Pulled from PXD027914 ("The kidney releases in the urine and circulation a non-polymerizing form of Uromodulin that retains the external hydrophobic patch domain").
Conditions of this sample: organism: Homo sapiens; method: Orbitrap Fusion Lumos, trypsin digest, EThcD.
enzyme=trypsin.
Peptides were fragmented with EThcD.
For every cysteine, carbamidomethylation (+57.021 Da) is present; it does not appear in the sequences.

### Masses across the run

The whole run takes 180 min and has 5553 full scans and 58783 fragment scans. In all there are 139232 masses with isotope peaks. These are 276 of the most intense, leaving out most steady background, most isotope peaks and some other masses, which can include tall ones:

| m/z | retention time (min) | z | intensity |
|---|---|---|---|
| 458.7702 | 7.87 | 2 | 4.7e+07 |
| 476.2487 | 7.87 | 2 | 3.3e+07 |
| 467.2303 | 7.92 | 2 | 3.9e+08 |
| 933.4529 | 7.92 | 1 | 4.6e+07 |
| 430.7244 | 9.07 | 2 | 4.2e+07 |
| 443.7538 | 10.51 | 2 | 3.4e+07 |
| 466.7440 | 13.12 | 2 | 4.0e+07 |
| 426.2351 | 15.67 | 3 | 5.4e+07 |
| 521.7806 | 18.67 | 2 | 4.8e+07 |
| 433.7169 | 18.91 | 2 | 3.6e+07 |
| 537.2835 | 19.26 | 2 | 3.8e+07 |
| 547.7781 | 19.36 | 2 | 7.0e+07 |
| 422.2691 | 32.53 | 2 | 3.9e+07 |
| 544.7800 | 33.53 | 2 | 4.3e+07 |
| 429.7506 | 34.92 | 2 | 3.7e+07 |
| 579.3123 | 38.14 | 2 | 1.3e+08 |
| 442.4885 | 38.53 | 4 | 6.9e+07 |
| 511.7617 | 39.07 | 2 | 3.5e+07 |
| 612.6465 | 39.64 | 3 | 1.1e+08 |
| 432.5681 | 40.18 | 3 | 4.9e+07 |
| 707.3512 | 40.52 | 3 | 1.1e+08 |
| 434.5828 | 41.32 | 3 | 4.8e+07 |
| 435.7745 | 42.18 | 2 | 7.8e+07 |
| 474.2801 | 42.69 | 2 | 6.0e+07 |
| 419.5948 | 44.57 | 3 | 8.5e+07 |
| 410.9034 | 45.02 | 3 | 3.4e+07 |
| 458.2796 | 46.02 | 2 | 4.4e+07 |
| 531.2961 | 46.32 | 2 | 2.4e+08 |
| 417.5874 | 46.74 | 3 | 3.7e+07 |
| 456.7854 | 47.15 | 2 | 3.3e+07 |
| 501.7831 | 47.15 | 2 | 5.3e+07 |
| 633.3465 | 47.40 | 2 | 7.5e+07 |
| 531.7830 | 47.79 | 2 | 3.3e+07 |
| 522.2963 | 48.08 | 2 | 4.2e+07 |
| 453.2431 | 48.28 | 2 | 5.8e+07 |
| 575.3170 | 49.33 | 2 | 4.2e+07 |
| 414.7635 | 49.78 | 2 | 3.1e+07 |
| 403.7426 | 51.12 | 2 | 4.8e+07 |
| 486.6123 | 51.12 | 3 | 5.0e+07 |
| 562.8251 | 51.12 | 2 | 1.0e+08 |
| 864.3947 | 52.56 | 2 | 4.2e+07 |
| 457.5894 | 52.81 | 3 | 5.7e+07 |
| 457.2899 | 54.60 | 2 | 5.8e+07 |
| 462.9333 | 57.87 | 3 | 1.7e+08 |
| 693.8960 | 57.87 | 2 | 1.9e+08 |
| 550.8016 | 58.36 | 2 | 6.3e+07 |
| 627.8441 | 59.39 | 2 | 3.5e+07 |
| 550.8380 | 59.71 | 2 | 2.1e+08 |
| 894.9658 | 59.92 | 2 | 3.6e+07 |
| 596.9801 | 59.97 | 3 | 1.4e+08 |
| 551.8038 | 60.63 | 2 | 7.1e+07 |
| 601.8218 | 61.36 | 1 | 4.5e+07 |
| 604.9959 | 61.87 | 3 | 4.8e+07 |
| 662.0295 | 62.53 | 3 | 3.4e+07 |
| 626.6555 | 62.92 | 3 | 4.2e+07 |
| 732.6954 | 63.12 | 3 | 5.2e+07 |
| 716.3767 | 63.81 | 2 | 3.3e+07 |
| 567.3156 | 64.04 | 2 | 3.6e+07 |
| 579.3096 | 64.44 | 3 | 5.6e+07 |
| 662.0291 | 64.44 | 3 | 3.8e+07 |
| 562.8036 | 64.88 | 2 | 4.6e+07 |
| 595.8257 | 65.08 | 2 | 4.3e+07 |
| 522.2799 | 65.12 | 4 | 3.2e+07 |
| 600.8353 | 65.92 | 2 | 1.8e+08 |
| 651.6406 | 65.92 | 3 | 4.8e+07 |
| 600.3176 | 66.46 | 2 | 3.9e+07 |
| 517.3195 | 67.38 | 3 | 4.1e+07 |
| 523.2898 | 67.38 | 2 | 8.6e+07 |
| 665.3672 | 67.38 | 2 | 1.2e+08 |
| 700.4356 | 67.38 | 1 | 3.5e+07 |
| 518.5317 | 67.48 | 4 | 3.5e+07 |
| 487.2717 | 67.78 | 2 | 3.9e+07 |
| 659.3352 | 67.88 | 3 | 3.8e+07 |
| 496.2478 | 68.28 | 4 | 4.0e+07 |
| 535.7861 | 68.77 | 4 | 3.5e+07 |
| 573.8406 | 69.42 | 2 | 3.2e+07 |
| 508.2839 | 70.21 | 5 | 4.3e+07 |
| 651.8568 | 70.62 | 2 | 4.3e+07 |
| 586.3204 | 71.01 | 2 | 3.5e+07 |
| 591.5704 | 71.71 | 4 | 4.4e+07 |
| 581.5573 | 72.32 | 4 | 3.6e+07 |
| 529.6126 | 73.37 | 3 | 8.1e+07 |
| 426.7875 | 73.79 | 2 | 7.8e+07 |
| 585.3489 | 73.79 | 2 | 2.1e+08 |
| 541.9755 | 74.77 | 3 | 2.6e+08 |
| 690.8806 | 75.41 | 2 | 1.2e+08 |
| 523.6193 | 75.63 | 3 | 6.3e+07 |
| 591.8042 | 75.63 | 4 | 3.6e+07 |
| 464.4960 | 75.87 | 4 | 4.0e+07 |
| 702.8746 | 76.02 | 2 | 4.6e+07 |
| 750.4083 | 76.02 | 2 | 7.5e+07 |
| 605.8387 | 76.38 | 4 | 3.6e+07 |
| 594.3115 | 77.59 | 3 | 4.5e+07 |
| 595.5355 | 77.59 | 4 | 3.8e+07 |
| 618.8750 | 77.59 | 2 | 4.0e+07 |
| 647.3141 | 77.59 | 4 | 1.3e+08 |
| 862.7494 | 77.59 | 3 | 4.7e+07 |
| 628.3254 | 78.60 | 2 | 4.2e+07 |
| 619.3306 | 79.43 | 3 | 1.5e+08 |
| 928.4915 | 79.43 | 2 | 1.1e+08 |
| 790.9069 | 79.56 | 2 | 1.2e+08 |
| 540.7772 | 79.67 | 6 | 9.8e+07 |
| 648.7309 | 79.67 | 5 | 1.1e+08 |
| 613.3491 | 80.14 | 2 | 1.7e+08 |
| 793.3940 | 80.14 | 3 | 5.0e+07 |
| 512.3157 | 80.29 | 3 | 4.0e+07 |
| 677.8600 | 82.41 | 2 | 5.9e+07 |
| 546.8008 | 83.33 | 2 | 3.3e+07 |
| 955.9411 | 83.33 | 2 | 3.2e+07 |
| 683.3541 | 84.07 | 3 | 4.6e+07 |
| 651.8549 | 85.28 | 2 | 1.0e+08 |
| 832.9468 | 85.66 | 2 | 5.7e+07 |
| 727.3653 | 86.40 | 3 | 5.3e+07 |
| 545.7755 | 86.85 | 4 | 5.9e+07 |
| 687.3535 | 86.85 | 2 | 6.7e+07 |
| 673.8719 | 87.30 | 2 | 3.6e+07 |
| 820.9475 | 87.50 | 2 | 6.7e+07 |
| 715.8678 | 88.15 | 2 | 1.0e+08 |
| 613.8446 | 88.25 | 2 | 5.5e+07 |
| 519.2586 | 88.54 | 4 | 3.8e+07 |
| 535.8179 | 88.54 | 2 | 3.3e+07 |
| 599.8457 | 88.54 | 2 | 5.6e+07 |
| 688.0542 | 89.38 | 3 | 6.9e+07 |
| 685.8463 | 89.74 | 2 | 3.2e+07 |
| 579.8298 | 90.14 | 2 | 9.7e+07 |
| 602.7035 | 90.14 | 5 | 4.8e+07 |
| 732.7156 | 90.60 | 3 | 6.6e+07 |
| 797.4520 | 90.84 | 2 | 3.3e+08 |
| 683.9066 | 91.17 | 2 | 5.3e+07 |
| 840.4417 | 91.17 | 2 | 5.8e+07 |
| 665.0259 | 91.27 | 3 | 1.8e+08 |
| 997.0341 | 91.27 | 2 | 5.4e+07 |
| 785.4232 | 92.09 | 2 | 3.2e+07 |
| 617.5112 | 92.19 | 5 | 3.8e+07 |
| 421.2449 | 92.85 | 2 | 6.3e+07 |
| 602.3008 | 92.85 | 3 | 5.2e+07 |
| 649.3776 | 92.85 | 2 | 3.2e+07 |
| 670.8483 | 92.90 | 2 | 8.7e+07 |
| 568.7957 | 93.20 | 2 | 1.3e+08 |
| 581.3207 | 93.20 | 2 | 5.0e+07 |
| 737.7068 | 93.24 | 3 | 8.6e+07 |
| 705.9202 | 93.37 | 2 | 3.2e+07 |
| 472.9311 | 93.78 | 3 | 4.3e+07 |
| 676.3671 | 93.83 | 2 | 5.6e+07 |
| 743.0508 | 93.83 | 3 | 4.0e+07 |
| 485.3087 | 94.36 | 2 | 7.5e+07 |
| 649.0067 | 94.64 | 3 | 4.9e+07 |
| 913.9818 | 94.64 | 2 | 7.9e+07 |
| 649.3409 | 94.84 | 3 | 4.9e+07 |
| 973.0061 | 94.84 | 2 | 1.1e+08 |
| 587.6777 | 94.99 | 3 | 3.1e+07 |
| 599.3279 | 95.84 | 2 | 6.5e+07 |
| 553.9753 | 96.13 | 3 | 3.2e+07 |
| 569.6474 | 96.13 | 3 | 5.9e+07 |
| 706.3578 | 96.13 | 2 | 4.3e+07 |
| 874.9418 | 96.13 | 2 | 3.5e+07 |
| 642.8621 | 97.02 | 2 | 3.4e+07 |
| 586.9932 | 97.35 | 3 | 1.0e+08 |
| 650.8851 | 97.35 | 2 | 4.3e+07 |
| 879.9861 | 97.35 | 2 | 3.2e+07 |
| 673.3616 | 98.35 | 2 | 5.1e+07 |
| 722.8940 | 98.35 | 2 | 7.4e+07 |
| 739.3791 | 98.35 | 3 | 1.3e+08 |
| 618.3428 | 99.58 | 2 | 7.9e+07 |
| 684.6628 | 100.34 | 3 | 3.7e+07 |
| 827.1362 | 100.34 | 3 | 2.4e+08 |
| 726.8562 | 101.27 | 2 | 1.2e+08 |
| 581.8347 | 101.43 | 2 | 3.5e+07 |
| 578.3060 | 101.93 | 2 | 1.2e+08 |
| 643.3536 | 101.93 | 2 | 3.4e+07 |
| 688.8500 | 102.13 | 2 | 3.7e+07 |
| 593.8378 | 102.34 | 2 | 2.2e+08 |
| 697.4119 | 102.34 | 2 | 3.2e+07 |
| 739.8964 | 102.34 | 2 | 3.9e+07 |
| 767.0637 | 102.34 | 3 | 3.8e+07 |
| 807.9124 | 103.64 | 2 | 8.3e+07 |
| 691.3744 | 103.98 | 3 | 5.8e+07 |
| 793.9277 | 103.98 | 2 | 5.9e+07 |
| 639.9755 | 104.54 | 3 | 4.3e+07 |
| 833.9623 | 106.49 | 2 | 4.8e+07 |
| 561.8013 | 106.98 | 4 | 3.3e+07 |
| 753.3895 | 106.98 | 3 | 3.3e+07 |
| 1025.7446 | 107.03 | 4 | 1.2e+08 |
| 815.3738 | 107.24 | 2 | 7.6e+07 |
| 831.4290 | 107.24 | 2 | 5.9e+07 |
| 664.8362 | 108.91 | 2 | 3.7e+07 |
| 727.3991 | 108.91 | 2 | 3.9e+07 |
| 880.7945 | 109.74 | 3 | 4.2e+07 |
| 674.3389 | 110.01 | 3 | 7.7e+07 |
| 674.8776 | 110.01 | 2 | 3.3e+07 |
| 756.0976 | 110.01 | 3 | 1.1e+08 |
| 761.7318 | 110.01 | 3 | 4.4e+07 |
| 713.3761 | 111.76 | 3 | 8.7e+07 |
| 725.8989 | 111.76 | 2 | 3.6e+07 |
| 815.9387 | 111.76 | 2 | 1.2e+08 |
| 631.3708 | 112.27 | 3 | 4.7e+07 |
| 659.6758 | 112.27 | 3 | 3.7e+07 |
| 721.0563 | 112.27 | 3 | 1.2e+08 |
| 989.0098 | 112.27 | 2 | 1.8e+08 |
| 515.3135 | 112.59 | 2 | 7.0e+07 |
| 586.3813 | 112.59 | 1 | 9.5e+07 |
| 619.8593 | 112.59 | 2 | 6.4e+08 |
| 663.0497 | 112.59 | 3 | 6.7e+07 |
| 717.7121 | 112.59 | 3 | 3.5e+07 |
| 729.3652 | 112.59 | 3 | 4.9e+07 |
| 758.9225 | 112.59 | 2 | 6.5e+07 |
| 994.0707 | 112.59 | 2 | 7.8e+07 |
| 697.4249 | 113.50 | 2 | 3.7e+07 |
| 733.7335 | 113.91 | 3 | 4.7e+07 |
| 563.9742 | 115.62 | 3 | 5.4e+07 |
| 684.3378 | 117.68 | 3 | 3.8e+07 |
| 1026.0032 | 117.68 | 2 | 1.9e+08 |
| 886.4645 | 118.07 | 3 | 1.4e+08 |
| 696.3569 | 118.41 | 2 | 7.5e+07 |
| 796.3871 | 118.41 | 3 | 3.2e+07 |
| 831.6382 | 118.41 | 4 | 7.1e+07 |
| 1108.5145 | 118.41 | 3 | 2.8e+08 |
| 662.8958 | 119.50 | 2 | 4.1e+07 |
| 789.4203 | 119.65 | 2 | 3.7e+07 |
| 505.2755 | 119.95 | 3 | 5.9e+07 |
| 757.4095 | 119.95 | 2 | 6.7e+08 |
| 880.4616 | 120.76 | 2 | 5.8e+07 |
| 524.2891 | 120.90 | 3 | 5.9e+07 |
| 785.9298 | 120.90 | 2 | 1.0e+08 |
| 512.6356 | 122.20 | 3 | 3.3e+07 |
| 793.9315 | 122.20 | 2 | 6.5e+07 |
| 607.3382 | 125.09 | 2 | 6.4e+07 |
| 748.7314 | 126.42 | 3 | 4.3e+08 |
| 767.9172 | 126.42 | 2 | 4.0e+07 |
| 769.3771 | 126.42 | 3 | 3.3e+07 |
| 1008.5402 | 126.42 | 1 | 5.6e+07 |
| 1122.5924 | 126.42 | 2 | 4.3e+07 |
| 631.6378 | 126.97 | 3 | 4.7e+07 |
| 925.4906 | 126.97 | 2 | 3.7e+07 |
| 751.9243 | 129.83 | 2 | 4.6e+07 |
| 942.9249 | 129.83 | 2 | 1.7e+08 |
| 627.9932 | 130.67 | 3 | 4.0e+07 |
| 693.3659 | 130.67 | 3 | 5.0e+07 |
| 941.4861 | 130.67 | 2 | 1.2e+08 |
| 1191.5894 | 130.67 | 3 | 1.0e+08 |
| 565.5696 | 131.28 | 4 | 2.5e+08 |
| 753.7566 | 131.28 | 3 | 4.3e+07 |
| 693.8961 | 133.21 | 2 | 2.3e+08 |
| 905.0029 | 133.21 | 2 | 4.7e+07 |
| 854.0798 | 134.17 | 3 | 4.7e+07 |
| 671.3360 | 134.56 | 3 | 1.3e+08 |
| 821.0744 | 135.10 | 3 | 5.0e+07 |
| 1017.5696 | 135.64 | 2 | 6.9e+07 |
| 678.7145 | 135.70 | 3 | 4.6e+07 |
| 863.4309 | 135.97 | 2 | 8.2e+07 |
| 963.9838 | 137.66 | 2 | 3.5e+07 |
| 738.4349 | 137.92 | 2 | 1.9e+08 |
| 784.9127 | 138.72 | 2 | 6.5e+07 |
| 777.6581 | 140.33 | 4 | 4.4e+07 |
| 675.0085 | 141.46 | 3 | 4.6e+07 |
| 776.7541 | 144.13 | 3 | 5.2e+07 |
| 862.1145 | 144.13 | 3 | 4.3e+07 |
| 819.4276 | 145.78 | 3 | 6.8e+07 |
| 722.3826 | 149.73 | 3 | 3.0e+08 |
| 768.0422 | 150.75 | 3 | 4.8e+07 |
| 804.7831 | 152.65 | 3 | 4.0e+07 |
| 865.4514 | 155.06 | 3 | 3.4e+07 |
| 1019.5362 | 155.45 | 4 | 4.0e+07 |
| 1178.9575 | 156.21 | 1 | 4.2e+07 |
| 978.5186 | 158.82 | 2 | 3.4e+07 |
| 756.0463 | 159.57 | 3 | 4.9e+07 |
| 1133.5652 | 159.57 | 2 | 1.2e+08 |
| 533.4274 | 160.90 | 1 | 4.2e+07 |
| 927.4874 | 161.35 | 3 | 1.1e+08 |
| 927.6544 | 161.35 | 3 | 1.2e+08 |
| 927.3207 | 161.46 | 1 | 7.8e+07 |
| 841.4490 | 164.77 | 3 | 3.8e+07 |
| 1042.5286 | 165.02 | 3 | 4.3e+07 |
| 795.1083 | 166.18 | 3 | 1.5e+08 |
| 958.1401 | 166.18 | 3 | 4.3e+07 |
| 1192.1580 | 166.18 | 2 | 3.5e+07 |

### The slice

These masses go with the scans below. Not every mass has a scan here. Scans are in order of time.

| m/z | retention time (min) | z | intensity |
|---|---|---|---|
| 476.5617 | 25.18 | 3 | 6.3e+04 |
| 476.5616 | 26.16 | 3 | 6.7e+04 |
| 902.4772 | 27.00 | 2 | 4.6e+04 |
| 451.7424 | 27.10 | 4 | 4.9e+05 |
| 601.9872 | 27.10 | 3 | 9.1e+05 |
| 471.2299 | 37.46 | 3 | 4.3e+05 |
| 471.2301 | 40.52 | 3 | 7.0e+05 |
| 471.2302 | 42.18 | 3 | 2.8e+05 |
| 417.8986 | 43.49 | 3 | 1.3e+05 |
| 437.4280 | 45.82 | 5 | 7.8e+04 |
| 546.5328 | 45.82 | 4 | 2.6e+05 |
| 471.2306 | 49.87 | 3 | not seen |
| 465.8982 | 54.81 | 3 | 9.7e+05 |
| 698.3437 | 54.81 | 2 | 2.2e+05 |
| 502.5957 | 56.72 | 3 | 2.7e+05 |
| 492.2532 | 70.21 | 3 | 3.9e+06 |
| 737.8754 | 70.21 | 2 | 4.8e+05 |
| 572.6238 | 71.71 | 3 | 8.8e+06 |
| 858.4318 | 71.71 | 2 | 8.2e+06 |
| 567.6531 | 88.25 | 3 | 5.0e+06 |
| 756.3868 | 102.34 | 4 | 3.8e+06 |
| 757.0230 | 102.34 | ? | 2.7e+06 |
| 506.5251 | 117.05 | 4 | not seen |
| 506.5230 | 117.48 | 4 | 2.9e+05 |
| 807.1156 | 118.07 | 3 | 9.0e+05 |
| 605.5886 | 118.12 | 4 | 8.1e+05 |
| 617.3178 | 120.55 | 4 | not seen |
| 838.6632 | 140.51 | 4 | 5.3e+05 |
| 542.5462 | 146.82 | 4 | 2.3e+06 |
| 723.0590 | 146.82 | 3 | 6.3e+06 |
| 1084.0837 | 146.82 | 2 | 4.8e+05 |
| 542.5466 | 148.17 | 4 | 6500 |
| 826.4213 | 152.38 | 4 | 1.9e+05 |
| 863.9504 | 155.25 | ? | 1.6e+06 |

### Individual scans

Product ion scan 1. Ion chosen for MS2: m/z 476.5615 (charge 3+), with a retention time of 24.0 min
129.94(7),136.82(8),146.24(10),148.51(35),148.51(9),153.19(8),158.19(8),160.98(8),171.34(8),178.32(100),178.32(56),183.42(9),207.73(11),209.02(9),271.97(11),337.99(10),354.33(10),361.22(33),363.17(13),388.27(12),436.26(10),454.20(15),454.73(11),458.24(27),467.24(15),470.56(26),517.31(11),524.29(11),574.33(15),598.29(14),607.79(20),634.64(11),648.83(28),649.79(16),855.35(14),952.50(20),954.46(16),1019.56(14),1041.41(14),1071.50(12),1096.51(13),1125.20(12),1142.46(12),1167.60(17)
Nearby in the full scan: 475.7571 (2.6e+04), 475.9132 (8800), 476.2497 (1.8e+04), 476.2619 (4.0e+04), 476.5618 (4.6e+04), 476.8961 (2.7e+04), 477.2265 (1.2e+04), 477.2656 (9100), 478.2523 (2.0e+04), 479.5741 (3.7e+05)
Proposed peptide: LRTEGDM(+15.99)M(+15.99)LAMK
Estimated probability: 95%
Fragment matches: 470.56 parent-H2O+++ | 649.79 c11++ | 574.33 c5+ | 855.35 z7+ | 1041.41 z9+ | 1096.51 c9+ | 1142.46 z10+ | 388.27 c3+ | 517.31 c4+

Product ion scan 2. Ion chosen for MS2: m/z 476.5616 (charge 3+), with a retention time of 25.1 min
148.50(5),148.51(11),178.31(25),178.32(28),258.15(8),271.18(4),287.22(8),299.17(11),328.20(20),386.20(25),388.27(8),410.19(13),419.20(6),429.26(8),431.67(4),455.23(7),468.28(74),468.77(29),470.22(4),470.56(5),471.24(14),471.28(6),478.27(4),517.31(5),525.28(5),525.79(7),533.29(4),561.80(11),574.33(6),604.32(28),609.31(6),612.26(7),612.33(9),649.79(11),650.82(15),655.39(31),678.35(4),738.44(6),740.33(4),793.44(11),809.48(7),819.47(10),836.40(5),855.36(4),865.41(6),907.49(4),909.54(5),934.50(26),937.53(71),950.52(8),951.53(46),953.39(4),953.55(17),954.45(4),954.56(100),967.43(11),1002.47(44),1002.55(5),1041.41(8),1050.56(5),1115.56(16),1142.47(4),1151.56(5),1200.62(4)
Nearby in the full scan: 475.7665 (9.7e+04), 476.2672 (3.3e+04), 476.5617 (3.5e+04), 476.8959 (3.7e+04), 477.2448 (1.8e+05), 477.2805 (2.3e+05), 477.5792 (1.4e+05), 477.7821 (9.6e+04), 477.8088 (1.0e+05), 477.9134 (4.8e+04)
The same precursor as scan 1. A modification may sit on another residue here, which would move the fragments between the two sites. Recurring here: scan 1's c3+, c4+, c5+, c11++, z7+, z9+ and z10+.
Proposed peptide: LRTEGDM(+15.99)MLAM(+15.99)K
Estimated probability: 90%
Fragment matches: 410.19 b7++ | 649.79 c11++ | 967.43 c8+ | 1041.41 z9+ | 388.27 c3+ | 287.22 c2+ | 455.23 parent-CH4SO+++ | 574.33 c5+ | 609.31 y5+ | 836.40 c7+ | 1151.56 c10+ | 517.31 c4+ | 470.56 parent-H2O+++ | 1142.47 z10+ | 740.33 z6+ | 855.36 z7+ | 478.27 y4+

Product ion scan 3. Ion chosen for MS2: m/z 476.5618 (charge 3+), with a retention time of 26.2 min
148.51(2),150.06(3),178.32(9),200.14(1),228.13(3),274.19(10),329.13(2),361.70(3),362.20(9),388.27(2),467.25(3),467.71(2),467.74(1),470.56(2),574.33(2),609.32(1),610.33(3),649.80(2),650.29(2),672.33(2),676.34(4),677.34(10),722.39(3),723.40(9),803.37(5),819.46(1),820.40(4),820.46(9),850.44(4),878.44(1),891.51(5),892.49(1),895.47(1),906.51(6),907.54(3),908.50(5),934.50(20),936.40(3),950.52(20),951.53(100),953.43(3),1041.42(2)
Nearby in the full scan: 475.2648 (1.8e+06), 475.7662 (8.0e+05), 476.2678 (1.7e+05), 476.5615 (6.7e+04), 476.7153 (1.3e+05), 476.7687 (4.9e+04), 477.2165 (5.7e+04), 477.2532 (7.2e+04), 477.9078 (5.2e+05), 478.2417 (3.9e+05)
The same precursor as scan 2. A modification may sit on another residue here, which would move the fragments between the two sites. The peaks in common include that scan's c3+, c5+, c11++ and z9+.
Proposed peptide: LRTEGDMM(+15.99)LAM(+15.99)K
Estimated probability: 90%
Fragment matches: 803.37 b7+ | 820.40 c7+ | 574.33 c5+ | 470.56 parent-H2O+++ | 650.29 c11++ isotope | 649.80 c11++ | 1041.42 z9+ | 388.27 c3+ | 672.33 b6+

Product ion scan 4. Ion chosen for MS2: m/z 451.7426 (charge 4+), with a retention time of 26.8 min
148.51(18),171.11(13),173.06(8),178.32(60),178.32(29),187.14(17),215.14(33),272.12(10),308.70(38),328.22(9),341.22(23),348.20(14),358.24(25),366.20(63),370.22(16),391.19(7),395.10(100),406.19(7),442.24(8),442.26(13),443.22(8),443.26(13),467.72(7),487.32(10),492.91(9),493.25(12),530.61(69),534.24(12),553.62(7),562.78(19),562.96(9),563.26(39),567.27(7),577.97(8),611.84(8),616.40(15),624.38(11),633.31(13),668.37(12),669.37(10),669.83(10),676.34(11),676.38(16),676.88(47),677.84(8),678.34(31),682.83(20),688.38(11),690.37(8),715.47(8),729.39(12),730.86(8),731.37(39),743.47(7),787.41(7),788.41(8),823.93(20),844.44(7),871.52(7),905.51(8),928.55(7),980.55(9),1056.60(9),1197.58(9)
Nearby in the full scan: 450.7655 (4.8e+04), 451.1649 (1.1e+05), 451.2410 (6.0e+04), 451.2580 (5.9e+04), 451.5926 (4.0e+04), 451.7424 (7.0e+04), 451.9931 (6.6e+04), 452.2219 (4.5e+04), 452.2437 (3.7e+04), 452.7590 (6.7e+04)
Proposed peptide: TIILVDAQGQHSGTHAR
Estimated probability: 99%
Fragment matches: 530.61 y15+++ | 215.14 b2+ | 823.93 c16++ | 187.14 a2+ | 493.25 y14+++ isotope | 669.37 c13++ | 492.91 y14+++ | 1056.60 c10+ | 562.96 z16+++ | 328.22 b3+ | 788.41 c15++ | 730.86 z14++ | 787.41 z15++ | 567.27 z11++ | 743.47 c7+ | 467.72 z9++ | 928.55 c9+ | 871.52 c8+

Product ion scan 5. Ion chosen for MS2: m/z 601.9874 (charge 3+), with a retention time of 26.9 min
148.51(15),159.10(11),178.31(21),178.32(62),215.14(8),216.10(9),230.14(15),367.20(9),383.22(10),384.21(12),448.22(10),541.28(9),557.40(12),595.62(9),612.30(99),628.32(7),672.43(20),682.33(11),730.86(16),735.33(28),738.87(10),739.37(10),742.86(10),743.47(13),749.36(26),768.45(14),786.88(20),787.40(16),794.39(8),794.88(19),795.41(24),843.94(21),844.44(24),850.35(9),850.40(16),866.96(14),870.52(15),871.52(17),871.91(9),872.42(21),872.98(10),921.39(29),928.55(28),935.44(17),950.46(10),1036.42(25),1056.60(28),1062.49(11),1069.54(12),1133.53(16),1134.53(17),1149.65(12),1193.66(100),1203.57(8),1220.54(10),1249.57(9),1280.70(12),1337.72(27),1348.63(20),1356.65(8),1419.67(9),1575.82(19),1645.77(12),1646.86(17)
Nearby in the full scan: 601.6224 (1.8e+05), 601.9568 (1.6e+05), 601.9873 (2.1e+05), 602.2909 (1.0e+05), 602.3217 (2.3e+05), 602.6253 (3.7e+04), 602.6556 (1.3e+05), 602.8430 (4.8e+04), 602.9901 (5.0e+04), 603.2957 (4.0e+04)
The same neutral mass as scan 4, at another charge and at about the same time. The peaks in common include scan 4's b2+, c7+, c8+, c9+, c10+, z14++ and z15++.
Proposed peptide: TIILVDAQGQHSGTHAR
Estimated probability: 99%
Fragment matches: 1193.66 c11+ | 612.30 z6+ | 928.55 c9+ | 1056.60 c10+ | 1337.72 c13+ | 749.36 z7+ | 795.41 y15++ | 844.44 z16++ isotope | 843.94 z16++ | 672.43 c6+ | 1348.63 z13+H+ | 1575.82 c15+ | 1134.53 z11+ isotope | 1646.86 c16+ | 935.44 z9+H+ | 871.52 c8+ | 787.40 z15++ | 1133.53 z11+ | 730.86 z14++ | 230.14 z2+ | 870.52 c8-H+ | 743.47 c7+ | 557.40 c5+ | 1280.70 c12+ | 159.10 z1+ | 1062.49 z10+ | 682.33 y13++ | 950.46 y9+ | 739.37 y14++ isotope | 383.22 y3+ | 738.87 y14++ | 1249.57 z12+H+ | 367.20 z3+ | 541.28 y5+ | 215.14 b2+ | 628.32 y6+

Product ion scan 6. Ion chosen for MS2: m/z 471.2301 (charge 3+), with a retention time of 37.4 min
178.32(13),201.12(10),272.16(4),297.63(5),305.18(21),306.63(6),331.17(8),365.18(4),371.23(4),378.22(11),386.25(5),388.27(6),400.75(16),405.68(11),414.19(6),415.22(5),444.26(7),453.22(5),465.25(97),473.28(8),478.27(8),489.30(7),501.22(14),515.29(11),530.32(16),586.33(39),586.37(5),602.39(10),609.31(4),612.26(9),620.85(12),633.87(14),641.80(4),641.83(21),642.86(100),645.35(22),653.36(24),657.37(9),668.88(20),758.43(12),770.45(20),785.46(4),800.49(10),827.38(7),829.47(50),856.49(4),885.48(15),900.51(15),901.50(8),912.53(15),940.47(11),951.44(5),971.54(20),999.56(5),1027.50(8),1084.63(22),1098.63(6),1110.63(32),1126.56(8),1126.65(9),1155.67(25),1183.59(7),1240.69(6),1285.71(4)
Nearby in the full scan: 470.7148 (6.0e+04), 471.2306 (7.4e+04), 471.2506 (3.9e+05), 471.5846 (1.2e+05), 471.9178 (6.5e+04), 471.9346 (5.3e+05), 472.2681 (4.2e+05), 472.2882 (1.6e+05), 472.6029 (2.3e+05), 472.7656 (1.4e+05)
Against scan 2, the neutral mass is about 15.99 Da lighter. Recurring here: scan 2's c3+, y4+ and y5+. Moved by the same mass, divided by the ion's charge: that scan's c8+ to 951.44, c11++ to 641.80.
Proposed peptide: LRTEGDMMLAM(+15.99)K
Estimated probability: 90%
Fragment matches: 478.27 y4+ | 388.27 c3+ | 951.44 c8+ | 609.31 y5+ | 641.80 c11++ | 365.18 y3+
Probably mixed in: CHVSQPTLSVGVK, 3+, precursor 471.25. Ions: 489.30 y5+ | 602.39 y6+ | 612.26 b5+ | 800.49 y8+

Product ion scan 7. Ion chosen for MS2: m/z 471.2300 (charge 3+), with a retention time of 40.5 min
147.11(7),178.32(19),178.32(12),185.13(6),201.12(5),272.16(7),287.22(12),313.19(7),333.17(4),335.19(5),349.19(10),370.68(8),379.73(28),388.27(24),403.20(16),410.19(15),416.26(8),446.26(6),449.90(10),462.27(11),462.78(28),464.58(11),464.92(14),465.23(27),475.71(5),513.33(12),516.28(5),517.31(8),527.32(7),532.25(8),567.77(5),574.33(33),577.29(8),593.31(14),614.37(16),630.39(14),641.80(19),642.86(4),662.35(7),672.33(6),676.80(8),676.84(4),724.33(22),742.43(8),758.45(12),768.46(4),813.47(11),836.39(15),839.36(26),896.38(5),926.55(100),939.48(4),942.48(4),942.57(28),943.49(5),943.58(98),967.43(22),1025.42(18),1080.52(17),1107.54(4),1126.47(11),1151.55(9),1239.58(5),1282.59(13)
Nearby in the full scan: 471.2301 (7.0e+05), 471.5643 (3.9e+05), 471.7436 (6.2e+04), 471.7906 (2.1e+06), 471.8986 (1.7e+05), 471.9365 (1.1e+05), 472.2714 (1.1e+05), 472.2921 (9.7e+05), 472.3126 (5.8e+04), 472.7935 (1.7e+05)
Against scan 1, the neutral mass is about 15.99 Da lighter. The peaks in common include scan 1's c3+, c4+ and c5+. Moved by the same mass, divided by the ion's charge: that scan's c9+ to 1080.52, c11++ to 641.80, z7+ to 839.36, z9+ to 1025.42, z10+ to 1126.47.
Proposed peptide: LRTEGDM(+15.99)MLAMK
Estimated probability: 99%
Fragment matches: 574.33 c5+ | 465.23 parent-H2O+++ | 839.36 z7+ | 388.27 c3+ | 967.43 c8+ | 724.33 z6+ | 641.80 c11++ | 1025.42 z9+ | 1080.52 c9+ | 836.39 c7+ | 410.19 b7++ | 593.31 y5+ | 1282.59 c11+ | 287.22 c2+ | 1126.47 z10+ | 462.27 y4+ | 349.19 y3+ | 449.90 parent-CH4SO+++ | 1151.55 c10+ | 517.31 c4+ | 577.29 z5+ | 532.25 b9++ | 370.68 y6++ | 147.11 y1+ | 446.26 z4+ | 672.33 b6+ | 185.13 internal LA | 475.71 b8++ | 896.38 z8+ | 567.77 b10++ | 333.17 z3+

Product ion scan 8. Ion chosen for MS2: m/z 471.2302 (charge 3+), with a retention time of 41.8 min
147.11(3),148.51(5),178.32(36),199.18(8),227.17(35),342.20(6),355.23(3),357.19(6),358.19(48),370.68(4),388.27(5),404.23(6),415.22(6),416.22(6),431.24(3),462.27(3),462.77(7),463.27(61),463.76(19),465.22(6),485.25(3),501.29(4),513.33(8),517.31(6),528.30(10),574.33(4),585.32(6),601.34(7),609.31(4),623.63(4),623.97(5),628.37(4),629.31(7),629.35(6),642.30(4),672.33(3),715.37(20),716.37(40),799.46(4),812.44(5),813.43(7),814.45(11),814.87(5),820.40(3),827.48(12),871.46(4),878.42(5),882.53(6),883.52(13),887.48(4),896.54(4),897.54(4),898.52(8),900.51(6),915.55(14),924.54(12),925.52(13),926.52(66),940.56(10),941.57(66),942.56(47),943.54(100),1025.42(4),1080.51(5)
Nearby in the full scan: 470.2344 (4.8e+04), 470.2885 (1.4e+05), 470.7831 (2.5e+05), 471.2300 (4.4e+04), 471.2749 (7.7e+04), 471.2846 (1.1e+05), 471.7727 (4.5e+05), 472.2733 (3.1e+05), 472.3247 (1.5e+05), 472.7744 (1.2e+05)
The same precursor as scan 7. A modification may sit on another residue here, which would move the fragments between the two sites. Recurring here: that scan's c3+, c4+, c5+, c9+, y1+, y4+, y6++ and z9+.
Proposed peptide: LRTEGDMM(+15.99)LAMK
Estimated probability: 90%
Fragment matches: 517.31 c4+ | 465.22 parent-H2O+++ | 1080.51 c9+ | 388.27 c3+ | 370.68 y6++ | 574.33 c5+ | 609.31 y5+ | 1025.42 z9+ | 820.40 c7+ | 462.27 y4+ | 147.11 y1+ | 672.33 b6+

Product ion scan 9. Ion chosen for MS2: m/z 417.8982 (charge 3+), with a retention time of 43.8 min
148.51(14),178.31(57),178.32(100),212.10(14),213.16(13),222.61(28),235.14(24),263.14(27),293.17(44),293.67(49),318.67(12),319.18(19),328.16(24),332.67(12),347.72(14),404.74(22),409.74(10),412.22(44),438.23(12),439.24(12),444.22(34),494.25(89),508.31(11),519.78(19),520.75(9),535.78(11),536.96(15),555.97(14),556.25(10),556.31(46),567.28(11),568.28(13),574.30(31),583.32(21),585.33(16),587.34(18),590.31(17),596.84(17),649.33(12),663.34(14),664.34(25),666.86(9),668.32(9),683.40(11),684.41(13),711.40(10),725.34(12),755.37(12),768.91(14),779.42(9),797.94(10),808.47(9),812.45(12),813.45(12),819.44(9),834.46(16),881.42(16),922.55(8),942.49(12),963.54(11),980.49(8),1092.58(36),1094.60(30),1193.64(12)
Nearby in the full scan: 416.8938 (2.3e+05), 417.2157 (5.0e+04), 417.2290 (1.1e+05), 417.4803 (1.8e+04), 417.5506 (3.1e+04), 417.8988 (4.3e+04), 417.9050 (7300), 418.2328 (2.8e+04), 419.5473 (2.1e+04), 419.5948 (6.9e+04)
Proposed peptide: VRVELPNPDGR
Estimated probability: 98%
Fragment matches: 412.22 parent-NH3+++ | 444.22 y4+ | 1094.60 c10+ | 222.61 y4++ | 328.16 y6++ | 404.74 b7++ | 881.42 z8+ | 347.72 b6++ | 808.47 b7+ | 980.49 z9+ | 922.55 c8+

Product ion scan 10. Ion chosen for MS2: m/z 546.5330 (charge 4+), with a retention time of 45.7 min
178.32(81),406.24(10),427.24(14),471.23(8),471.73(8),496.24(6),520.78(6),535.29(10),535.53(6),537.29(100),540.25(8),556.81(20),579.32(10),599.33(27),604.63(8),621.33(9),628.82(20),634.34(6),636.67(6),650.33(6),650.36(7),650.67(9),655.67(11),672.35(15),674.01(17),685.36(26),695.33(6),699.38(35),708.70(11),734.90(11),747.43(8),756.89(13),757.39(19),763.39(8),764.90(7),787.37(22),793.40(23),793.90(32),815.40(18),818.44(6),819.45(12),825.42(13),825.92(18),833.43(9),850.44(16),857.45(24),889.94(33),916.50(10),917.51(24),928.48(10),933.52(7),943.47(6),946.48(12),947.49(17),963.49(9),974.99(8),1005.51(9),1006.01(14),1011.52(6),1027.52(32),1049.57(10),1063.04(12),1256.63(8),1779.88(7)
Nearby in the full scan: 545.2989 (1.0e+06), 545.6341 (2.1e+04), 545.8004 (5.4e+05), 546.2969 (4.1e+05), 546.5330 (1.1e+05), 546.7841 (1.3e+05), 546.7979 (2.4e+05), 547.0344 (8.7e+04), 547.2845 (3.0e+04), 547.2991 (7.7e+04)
Proposed peptide: FAGIEHDREAILSEKDPQK
Estimated probability: 99%
Fragment matches: 699.38 z12++ | 889.94 z15++ | 1027.52 c18++ | 793.90 c14++ isotope | 599.33 z5+ | 685.36 c12++ | 857.45 c15++ | 793.40 c14++ | 787.37 c7+ | 556.81 z10++ | 628.82 c11++ | 757.39 z13++ isotope | 815.40 z7+ | 825.92 z14++ isotope | 674.01 z18+++ | 672.35 c6+ | 756.89 z13++ | 825.42 z14++ | 946.48 z16++ | 655.67 y17+++ | 406.24 c4+ | 535.29 c5+ | 928.48 z8+ | 621.33 z11++ | 963.49 c17++ | 650.67 z17+++ isotope | 833.43 y14++ | 974.99 z17++ | 604.63 b16+++ | 1256.63 c11+ | 471.23 z4+ | 1779.88 z15+H+ | 764.90 y13++ | 943.47 c8+ | 636.67 y16+++ | 650.33 z17+++

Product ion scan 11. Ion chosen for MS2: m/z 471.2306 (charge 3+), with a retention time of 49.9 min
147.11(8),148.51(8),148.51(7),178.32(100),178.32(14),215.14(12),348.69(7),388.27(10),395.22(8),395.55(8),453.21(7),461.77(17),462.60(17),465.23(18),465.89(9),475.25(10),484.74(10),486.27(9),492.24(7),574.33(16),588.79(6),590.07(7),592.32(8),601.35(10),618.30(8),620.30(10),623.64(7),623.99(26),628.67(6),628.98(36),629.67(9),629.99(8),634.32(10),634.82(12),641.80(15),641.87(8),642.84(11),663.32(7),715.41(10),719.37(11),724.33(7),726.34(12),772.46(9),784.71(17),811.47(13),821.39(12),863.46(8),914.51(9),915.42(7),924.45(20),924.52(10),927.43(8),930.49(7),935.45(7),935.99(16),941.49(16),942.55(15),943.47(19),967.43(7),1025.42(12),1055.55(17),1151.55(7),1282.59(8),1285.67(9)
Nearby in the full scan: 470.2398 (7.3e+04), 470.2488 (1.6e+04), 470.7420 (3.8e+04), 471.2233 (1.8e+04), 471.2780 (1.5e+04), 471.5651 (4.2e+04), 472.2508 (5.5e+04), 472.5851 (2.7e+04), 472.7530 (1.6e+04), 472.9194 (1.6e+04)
Proposed peptide: LRTEGDMM(+15.99)LAMK
Estimated probability: 45%
Also possible: LRTEGDM(+15.99)MLAMK (45%)
The peaks do not settle the modification site.
Fragment matches (best match): 465.23 parent-H2O+++ | 574.33 c5+ | 641.80 c11++ | 1025.42 z9+ | 388.27 c3+ | 147.11 y1+ | 1282.59 c11+ | 1151.55 c10+ | 724.33 z6+ | 967.43 c8+

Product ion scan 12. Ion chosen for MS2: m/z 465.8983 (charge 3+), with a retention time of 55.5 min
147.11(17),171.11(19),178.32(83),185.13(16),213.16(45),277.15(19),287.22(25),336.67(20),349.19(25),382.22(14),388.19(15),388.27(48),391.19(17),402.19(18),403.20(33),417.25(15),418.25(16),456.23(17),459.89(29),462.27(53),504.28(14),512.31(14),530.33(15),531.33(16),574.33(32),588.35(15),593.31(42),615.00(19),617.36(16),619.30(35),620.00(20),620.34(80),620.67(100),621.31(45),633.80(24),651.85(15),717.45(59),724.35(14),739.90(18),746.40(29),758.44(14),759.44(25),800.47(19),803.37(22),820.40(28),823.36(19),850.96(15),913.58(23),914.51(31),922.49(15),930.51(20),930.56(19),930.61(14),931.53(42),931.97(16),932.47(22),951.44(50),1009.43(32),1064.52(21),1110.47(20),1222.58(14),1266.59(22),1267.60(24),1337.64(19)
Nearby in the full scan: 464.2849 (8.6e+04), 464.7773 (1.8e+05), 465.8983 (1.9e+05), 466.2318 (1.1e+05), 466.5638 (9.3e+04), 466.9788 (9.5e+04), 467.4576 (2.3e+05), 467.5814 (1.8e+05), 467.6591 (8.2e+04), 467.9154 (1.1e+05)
Against scan 7, the neutral mass is about 16.00 Da lighter. Recurring here: that scan's c2+, c3+, c5+, y1+, y3+, y4+ and y5+. Moved by the same mass, divided by the ion's charge: that scan's b7++ to 402.19, c7+ to 820.40, c8+ to 951.44, c9+ to 1064.52, c11+ to 1266.59.
Proposed peptide: LRTEGDMMLAMK
Estimated probability: 99%
Fragment matches: 462.27 y4+ | 951.44 c8+ | 388.27 c3+ | 593.31 y5+ | 574.33 c5+ | 1009.43 z9+ | 459.89 parent-H2O+++ | 820.40 c7+ | 287.22 c2+ | 349.19 y3+ | 633.80 c11++ | 1267.60 c11+ isotope | 803.37 b7+ | 1266.59 c11+ | 1064.52 c9+ | 336.67 b6++ | 1110.47 z10+ | 823.36 z7+ | 402.19 b7++ | 147.11 y1+ | 724.35 y6+
Probably mixed in: GLDLIAQAK, 2+, precursor 464.78. Ions: 171.11 b2+ | 417.25 y4+ | 512.31 b5+ | 530.33 y5+ | 758.44 y7+

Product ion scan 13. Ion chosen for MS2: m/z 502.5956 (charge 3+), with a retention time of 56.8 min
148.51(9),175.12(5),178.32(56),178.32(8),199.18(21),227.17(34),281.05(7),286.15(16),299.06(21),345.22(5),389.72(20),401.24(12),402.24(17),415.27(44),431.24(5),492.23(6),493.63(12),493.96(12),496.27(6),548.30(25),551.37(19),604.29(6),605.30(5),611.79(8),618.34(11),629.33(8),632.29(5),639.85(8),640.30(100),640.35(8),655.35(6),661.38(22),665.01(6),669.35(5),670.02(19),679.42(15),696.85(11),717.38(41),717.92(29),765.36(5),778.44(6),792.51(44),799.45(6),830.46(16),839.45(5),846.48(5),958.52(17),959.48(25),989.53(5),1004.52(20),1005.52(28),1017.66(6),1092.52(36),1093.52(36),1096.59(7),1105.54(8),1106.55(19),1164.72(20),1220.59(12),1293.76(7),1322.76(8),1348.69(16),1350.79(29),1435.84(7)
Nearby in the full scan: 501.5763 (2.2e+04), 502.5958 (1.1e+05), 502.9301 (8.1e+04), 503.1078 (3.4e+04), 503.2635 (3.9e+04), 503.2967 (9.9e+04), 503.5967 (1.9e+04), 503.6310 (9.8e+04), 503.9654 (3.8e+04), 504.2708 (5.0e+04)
Proposed peptide: IIGGGMPVGCFGGKR
Estimated probability: 99%
Fragment matches: 640.30 y13++ | 415.27 c5+ | 1093.52 z10+H+ | 1092.52 z10+ | 227.17 b2+ | 548.30 z5+ | 959.48 c10+ | 199.18 a2+ | 1106.55 c11+ | 402.24 z4+H+ | 1348.69 c14+ | 1220.59 c13+ | 401.24 z4+ | 696.85 y14++ | 611.79 y12++ | 1105.54 c11-H+ | 799.45 c9+ | 632.29 z13++ | 345.22 z3+H+ | 175.12 y1+ | 765.36 z7+

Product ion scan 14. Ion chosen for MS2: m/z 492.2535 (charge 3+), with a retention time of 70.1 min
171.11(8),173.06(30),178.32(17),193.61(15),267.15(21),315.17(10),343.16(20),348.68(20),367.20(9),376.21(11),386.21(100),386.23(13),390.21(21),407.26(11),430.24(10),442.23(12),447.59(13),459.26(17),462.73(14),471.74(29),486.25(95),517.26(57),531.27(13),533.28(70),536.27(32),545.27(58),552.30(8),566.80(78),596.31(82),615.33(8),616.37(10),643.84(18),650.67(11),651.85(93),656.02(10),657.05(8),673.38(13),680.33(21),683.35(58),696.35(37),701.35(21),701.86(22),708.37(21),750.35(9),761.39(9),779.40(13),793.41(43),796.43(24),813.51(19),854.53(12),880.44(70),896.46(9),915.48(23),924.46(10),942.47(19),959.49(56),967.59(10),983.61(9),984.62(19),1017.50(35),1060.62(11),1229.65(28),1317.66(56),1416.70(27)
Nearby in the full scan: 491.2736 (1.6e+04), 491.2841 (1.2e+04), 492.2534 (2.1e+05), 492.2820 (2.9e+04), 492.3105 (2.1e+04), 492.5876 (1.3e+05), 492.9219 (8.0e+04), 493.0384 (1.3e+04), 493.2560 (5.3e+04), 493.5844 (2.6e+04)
Proposed peptide: GDGLVHSLYFPNR
Estimated probability: 99%
Fragment matches: 386.21 y3+ | 486.25 parent-H2O+++ | 651.85 y11++ | 596.31 c6+ | 566.80 y9++ | 880.44 z7+ | 533.28 y4+ | 545.27 b10++ | 683.35 c7+ | 517.26 z4+ | 959.49 c9+ | 1317.66 c12+ | 793.41 z6+ | 696.35 y5+ | 1017.50 z8+ | 536.27 b10-H2O++ | 173.06 b2+ | 471.74 b9++ | 1229.65 z10+ | 796.43 c8+ | 701.86 z12++ isotope | 267.15 y4++ | 390.21 b8++ | 701.35 z12++ | 680.33 z5+ | 348.68 y5++ | 343.16 b4+ | 942.47 b9+ | 643.84 z11++ | 459.26 c5+ | 193.61 y3++ | 462.73 b9-H2O++ | 779.40 b8+ | 442.23 b5+ | 315.17 a4+ | 924.46 b9-H2O+ | 896.46 y7+ | 761.39 b8-H2O+ | 171.11 internal GL | 615.33 z10++

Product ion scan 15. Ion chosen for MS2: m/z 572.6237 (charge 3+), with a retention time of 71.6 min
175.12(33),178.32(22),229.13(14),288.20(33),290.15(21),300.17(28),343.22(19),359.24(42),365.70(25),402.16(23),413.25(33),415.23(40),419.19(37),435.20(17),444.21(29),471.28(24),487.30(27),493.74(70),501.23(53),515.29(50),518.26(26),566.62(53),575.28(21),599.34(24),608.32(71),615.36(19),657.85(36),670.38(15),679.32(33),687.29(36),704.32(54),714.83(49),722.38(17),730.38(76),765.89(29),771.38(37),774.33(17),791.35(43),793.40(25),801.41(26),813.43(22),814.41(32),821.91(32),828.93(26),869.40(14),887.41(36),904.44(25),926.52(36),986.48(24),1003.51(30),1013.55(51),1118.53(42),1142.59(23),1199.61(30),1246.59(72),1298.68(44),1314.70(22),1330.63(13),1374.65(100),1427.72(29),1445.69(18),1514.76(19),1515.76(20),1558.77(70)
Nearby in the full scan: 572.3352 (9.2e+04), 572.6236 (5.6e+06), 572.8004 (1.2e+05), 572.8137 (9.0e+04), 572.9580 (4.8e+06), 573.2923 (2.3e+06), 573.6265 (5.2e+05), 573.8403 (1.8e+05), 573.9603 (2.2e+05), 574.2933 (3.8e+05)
Proposed peptide: GGASEVGESIVDQQALR
Estimated probability: 99%
Fragment matches: 1374.65 c14+ | 730.38 y6+ | 1246.59 c13+ | 608.32 y11++ | 1558.77 c16+ | 704.32 c8+ | 501.23 b6+ | 566.62 parent-H2O+++ | 1013.55 z9+ | 515.29 y9++ | 1298.68 z12+ | 791.35 c9+ | 359.24 y3+ | 1118.53 c12+ | 415.23 y7++ | 419.19 c5+ | 687.29 b8+ | 657.85 y12++ | 887.41 b10+ | 926.52 z8+ | 288.20 y2+ | 175.12 y1+ | 821.91 z16++ | 1199.61 z11+ | 1003.51 c11+ | 765.89 y14++ | 1427.72 z13+ | 487.30 y4+ | 801.41 y15++ | 518.26 c6+ | 793.40 z15++ | 904.44 c10+ | 365.70 y6++ | 986.48 b11+ | 599.34 z5+ | 471.28 z4+ | 402.16 b5+ | 1142.59 z10+ | 813.43 z7+ | 1314.70 y12+ | 290.15 c4+ | 575.28 c7+ | 1515.76 z14+H+ | 1514.76 z14+ | 343.22 z3+ | 615.36 y5+ | 1445.69 c15+ | 722.38 y13++ | 774.33 b9+ | 869.40 b10-H2O+

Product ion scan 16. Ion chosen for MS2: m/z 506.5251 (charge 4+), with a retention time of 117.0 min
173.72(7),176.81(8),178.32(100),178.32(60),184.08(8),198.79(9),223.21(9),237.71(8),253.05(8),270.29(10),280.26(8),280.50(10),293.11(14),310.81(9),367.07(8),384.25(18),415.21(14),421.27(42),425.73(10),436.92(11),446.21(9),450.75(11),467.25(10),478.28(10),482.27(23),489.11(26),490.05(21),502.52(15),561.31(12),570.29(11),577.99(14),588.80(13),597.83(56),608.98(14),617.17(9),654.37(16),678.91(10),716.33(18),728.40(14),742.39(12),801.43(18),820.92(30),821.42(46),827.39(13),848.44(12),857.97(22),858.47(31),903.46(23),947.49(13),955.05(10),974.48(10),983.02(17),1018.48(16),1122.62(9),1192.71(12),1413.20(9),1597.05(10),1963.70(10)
Proposed peptide: YELFYLGDLLHTASRPK
Estimated probability: 90%
Fragment matches: 597.83 y11++ | 821.42 c14++ isotope | 858.47 z15++ isotope | 820.92 c14++ | 903.46 c7+ | 857.97 z15++ | 384.25 z3+ | 801.43 z14++ | 716.33 b5+ | 654.37 y12++ | 1018.48 c8+ | 293.11 b2+ | 947.49 c16++ | 561.31 z10++ | 570.29 c4+ | 1122.62 z10+H+

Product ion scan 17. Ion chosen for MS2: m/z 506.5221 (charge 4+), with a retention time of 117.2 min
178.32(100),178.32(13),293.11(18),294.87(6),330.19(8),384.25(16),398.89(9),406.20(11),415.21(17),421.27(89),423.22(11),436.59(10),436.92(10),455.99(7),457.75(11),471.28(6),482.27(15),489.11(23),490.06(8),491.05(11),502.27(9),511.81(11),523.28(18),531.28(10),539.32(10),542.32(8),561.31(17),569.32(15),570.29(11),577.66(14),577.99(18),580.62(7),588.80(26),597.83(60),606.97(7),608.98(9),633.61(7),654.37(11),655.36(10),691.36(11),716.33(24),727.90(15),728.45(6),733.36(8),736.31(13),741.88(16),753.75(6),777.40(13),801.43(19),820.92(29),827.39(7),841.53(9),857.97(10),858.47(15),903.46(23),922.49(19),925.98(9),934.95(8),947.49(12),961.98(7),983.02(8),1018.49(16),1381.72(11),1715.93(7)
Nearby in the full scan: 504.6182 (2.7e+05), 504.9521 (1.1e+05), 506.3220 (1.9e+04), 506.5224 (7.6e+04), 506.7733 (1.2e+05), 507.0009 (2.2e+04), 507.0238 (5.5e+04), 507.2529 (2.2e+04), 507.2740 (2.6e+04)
The same precursor as scan 16 and at about the same time. The peaks in common include scan 16's c14++, c16++, y11++, y12++, z3+, z10++, z14++ and z15++.
Proposed peptide: YELFYLGDLLHTASRPK
Estimated probability: 99%
Fragment matches: 597.83 y11++ | 820.92 c14++ | 716.33 b5+ | 903.46 c7+ | 922.49 z16++ | 801.43 z14++ | 293.11 b2+ | 577.99 y15+++ isotope | 561.31 z10++ | 384.25 z3+ | 1018.49 c8+ | 741.88 c12++ | 727.90 z13++ | 858.47 z15++ isotope | 569.32 y10++ | 577.66 y15+++ | 777.40 c13++ | 947.49 c16++ | 511.81 y9++ | 691.36 c11++ | 570.29 c4+ | 1381.72 c11+ | 654.37 y12++ | 406.20 b3+ | 423.22 c3+ | 436.92 y12+++ isotope | 436.59 y12+++ | 857.97 z15++ | 502.27 parent-NH3++++ | 398.89 y11+++ | 542.32 z5+ | 330.19 y6++ | 733.36 c5+ | 471.28 z4+

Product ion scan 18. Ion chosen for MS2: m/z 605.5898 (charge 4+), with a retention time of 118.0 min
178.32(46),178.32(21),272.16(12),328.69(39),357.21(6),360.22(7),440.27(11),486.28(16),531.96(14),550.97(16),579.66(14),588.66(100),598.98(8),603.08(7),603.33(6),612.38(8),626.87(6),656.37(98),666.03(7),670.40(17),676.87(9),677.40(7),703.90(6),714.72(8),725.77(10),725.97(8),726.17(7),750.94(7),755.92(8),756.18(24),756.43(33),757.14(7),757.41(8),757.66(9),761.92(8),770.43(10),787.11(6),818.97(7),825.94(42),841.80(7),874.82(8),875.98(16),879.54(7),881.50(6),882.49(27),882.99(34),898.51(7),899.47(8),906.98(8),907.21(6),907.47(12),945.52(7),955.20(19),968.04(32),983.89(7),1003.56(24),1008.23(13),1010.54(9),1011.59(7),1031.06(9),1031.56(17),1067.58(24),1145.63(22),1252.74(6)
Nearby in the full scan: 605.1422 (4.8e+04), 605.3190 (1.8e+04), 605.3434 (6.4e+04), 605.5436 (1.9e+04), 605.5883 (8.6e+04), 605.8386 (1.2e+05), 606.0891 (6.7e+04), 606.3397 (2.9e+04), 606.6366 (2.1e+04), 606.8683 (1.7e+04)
Proposed peptide: DKVRPGDILGALTGEAGIPGAQVGK
Estimated probability: 99%
Fragment matches: 588.66 b18+++ | 656.37 y7+ | 825.94 b17++ | 328.69 y7++ | 882.99 b18++ isotope | 968.04 c20++ | 882.49 b18++ | 1003.56 c21++ | 1145.63 c24++ | 670.40 c6+ | 1031.56 z22++ isotope | 875.98 z19++ | 550.97 b17+++ | 486.28 z5+ | 531.96 b16+++ | 272.16 internal LTG | 770.43 c15++ | 1031.06 z22++ | 676.87 z15++ | 1010.54 z11+ | 761.92 b15++ | 677.40 c13++ | 1011.59 c9+ | 360.22 c3+ | 898.51 c8+ | 1252.74 c12+ | 626.87 c12++

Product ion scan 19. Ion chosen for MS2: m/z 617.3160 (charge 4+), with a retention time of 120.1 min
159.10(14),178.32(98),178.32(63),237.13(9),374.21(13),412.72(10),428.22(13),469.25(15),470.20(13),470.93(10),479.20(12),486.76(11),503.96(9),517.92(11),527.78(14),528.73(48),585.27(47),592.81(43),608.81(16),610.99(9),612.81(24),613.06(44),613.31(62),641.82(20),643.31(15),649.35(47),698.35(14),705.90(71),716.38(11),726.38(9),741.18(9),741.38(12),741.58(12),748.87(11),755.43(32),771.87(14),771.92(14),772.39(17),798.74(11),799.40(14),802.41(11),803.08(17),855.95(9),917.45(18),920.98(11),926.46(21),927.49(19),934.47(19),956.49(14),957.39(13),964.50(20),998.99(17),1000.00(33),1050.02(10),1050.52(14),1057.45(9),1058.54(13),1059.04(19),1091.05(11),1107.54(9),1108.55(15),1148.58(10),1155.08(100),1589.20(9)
Proposed peptide: HVNTSSDSEVLLNVFAHELAQR
Estimated probability: 99%
Fragment matches: 1155.08 c21++ | 705.90 y12++ | 613.31 parent-NH3++++ isotope | 528.73 b10++ | 649.35 y11++ | 585.27 b11++ | 613.06 parent-NH3++++ | 592.81 y10++ | 1000.00 z18++ | 755.43 y13++ | 612.81 parent-H2O++++ | 964.50 y17++ | 641.82 b12++ | 934.47 c17++ | 1059.04 y19++ isotope | 917.45 b17-NH3++ | 998.99 c18++ | 469.25 c4+ | 643.31 c6+ | 956.49 z17++ | 1050.52 z19++ | 698.35 b19+++ | 527.78 z9++ | 159.10 z1+ | 1058.54 y19++ | 470.20 b9-H2O++ | 957.39 b9+ | 374.21 y3+ | 479.20 b9++ | 920.98 y16++ | 1091.05 c20++ | 412.72 y7++ | 1050.02 y19-NH3++ | 470.93 y12+++ | 503.96 y13+++ | 237.13 b2+ | 1107.54 z20++

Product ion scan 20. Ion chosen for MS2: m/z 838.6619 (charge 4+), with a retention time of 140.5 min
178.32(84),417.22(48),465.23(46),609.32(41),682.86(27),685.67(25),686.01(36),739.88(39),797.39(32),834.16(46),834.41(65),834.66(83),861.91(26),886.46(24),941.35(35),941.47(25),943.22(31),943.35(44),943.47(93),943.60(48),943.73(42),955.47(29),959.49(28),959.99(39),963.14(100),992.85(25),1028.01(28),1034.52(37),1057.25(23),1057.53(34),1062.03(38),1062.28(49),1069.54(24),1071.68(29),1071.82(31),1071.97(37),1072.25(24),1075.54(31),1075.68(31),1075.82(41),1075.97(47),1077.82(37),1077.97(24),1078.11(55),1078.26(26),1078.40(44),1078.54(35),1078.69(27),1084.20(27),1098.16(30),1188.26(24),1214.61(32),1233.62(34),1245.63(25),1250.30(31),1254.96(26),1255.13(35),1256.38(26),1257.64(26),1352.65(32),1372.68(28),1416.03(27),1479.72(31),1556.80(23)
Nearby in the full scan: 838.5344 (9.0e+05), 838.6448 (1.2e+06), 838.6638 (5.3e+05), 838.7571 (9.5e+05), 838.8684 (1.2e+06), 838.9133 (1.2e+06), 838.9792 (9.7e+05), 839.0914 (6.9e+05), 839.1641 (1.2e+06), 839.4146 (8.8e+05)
Proposed peptide: none found

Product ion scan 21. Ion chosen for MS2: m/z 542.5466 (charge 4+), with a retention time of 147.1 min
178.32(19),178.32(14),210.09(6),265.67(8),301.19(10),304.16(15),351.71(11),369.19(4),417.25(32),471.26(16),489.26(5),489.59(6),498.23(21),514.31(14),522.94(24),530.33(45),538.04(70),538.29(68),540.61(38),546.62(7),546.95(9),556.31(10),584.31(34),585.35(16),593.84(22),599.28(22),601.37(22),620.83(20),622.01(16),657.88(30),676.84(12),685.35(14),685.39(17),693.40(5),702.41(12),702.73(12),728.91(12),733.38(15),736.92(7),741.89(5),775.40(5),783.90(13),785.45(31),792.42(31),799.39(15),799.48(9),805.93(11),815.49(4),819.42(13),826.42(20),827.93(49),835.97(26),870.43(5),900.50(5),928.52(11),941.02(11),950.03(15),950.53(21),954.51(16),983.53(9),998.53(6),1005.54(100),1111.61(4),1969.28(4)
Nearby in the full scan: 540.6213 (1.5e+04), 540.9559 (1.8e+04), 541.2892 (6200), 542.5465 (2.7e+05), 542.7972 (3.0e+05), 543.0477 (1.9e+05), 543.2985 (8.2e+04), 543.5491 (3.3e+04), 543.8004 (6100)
Proposed peptide: HDVETLSAKLEELTALLER
Estimated probability: 99%
Fragment matches: 1005.54 c18++ | 538.04 parent-H2O++++ | 538.29 parent-NH3++++ | 827.93 c15++ | 530.33 y4+ | 584.31 b16+++ | 417.25 y3+ | 792.42 c14++ | 785.45 z14++ | 657.88 y11++ | 835.97 z15++ | 522.94 b14+++ | 601.37 y5+ | 593.84 y10++ | 599.28 c5+ | 950.53 z17++ isotope | 498.23 c4+ | 620.83 c11++ | 685.39 z12++ | 585.35 z5+ | 622.01 b17+++ | 733.38 b13++ | 304.16 y2+ | 950.03 z17++ | 799.39 c7+ | 685.35 c12++ | 514.31 z4+ | 783.90 b14++ | 819.42 b15++ | 702.41 y6+ | 728.91 z13++ | 676.84 b12++ | 351.71 y6++ | 928.52 z8+ | 941.02 c17++ | 556.31 c10++ | 301.19 y5++ | 546.95 b15+++ isotope | 799.48 z7+ | 265.67 y4++ | 546.62 b15+++ | 736.92 y13++ | 998.53 c9+ | 489.59 b13+++ isotope | 870.43 c8+ | 900.50 z16++ | 741.89 c13++ | 489.26 b13+++ | 693.40 y12++ | 815.49 y7+ | 369.19 c3+ | 1111.61 c10+

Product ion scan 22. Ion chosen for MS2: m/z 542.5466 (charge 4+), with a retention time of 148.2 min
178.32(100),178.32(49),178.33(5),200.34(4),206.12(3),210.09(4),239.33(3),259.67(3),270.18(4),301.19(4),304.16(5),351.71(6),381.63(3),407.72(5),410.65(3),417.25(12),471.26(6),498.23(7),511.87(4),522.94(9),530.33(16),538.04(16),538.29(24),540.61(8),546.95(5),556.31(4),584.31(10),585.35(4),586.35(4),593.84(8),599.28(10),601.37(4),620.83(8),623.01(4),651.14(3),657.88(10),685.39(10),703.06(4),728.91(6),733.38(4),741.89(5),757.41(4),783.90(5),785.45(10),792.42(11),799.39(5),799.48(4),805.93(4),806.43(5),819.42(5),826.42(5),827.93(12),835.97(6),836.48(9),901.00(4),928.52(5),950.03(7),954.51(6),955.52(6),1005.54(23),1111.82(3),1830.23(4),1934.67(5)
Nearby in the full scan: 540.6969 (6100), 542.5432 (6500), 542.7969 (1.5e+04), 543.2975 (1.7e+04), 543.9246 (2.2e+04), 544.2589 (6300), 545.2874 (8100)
The same precursor as scan 21. Recurring here: scan 21's z5+, z7+, z8+, z12++, z13++, z14++, z15++ and z17++.
Proposed peptide: HDVETLSAKLEELTALLER
Estimated probability: 99%
Fragment matches: 538.29 parent-NH3++++ | 1005.54 c18++ | 538.04 parent-H2O++++ | 530.33 y4+ | 417.25 y3+ | 827.93 c15++ | 792.42 c14++ | 657.88 y11++ | 584.31 b16+++ | 599.28 c5+ | 685.39 z12++ | 785.45 z14++ | 522.94 b14+++ | 836.48 z15++ isotope | 593.84 y10++ | 620.83 c11++ | 950.03 z17++ | 498.23 c4+ | 351.71 y6++ | 728.91 z13++ | 835.97 z15++ | 819.42 b15++ | 304.16 y2+ | 783.90 b14++ | 741.89 c13++ | 799.39 c7+ | 928.52 z8+ | 301.19 y5++ | 733.38 b13++ | 601.37 y5+ | 799.48 z7+ | 585.35 z5+ | 556.31 c10++

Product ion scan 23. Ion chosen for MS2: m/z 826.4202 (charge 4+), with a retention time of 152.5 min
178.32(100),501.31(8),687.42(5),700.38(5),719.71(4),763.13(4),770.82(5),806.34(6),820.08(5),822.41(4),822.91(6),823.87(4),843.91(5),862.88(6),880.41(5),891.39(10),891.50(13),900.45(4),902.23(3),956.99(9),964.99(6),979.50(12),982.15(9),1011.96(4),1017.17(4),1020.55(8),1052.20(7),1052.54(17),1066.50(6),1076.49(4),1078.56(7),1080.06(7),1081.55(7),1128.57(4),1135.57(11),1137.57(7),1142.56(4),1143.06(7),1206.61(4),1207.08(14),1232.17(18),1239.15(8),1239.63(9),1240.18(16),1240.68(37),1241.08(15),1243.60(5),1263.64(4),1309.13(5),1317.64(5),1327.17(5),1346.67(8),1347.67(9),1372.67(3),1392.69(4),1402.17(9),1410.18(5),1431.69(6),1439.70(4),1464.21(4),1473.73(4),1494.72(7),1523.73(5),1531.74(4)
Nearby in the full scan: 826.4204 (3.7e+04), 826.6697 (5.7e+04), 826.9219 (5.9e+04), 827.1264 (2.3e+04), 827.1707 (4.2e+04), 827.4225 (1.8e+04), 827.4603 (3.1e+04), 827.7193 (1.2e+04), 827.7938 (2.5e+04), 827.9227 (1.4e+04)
Proposed peptide: none found

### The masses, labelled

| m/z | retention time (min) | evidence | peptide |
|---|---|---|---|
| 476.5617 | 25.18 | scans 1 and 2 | LRTEGDM(+15.99)M(+15.99)LAMK |
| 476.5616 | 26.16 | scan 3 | LRTEGDMM(+15.99)LAM(+15.99)K |
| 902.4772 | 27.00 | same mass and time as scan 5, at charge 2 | TIILVDAQGQHSGTHAR |
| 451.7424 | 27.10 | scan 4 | TIILVDAQGQHSGTHAR |
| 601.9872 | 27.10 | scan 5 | TIILVDAQGQHSGTHAR |
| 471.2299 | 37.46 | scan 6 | LRTEGDMMLAM(+15.99)K |
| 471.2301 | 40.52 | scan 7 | LRTEGDM(+15.99)MLAMK |
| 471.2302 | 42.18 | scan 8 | LRTEGDMM(+15.99)LAMK |
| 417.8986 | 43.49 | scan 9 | VRVELPNPDGR |
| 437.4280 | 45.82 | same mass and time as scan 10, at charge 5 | FAGIEHDREAILSEKDPQK |
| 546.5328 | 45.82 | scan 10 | FAGIEHDREAILSEKDPQK |
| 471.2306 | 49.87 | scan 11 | LRTEGDMM(+15.99)LAMK (site uncertain) |
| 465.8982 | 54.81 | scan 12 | LRTEGDMMLAMK |
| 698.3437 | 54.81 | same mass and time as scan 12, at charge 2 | LRTEGDMMLAMK |
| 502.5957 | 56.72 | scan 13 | IIGGGMPVGCFGGKR |
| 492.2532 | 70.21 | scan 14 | GDGLVHSLYFPNR |
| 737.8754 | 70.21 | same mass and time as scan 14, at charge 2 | GDGLVHSLYFPNR |
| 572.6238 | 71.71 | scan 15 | GGASEVGESIVDQQALR |
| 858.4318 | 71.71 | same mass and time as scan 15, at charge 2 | GGASEVGESIVDQQALR |
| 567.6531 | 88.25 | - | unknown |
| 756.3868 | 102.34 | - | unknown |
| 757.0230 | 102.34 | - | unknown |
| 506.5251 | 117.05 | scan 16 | YELFYLGDLLHTASRPK |
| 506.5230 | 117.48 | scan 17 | YELFYLGDLLHTASRPK |
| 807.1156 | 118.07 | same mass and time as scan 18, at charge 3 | DKVRPGDILGALTGEAGIPGAQVGK |
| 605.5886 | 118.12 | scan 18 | DKVRPGDILGALTGEAGIPGAQVGK |
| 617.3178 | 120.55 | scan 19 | HVNTSSDSEVLLNVFAHELAQR |
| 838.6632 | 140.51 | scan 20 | unknown |
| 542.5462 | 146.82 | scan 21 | HDVETLSAKLEELTALLER |
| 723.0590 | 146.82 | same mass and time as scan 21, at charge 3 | HDVETLSAKLEELTALLER |
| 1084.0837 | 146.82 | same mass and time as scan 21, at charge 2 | HDVETLSAKLEELTALLER |
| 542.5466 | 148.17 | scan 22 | HDVETLSAKLEELTALLER |
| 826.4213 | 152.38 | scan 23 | unknown |
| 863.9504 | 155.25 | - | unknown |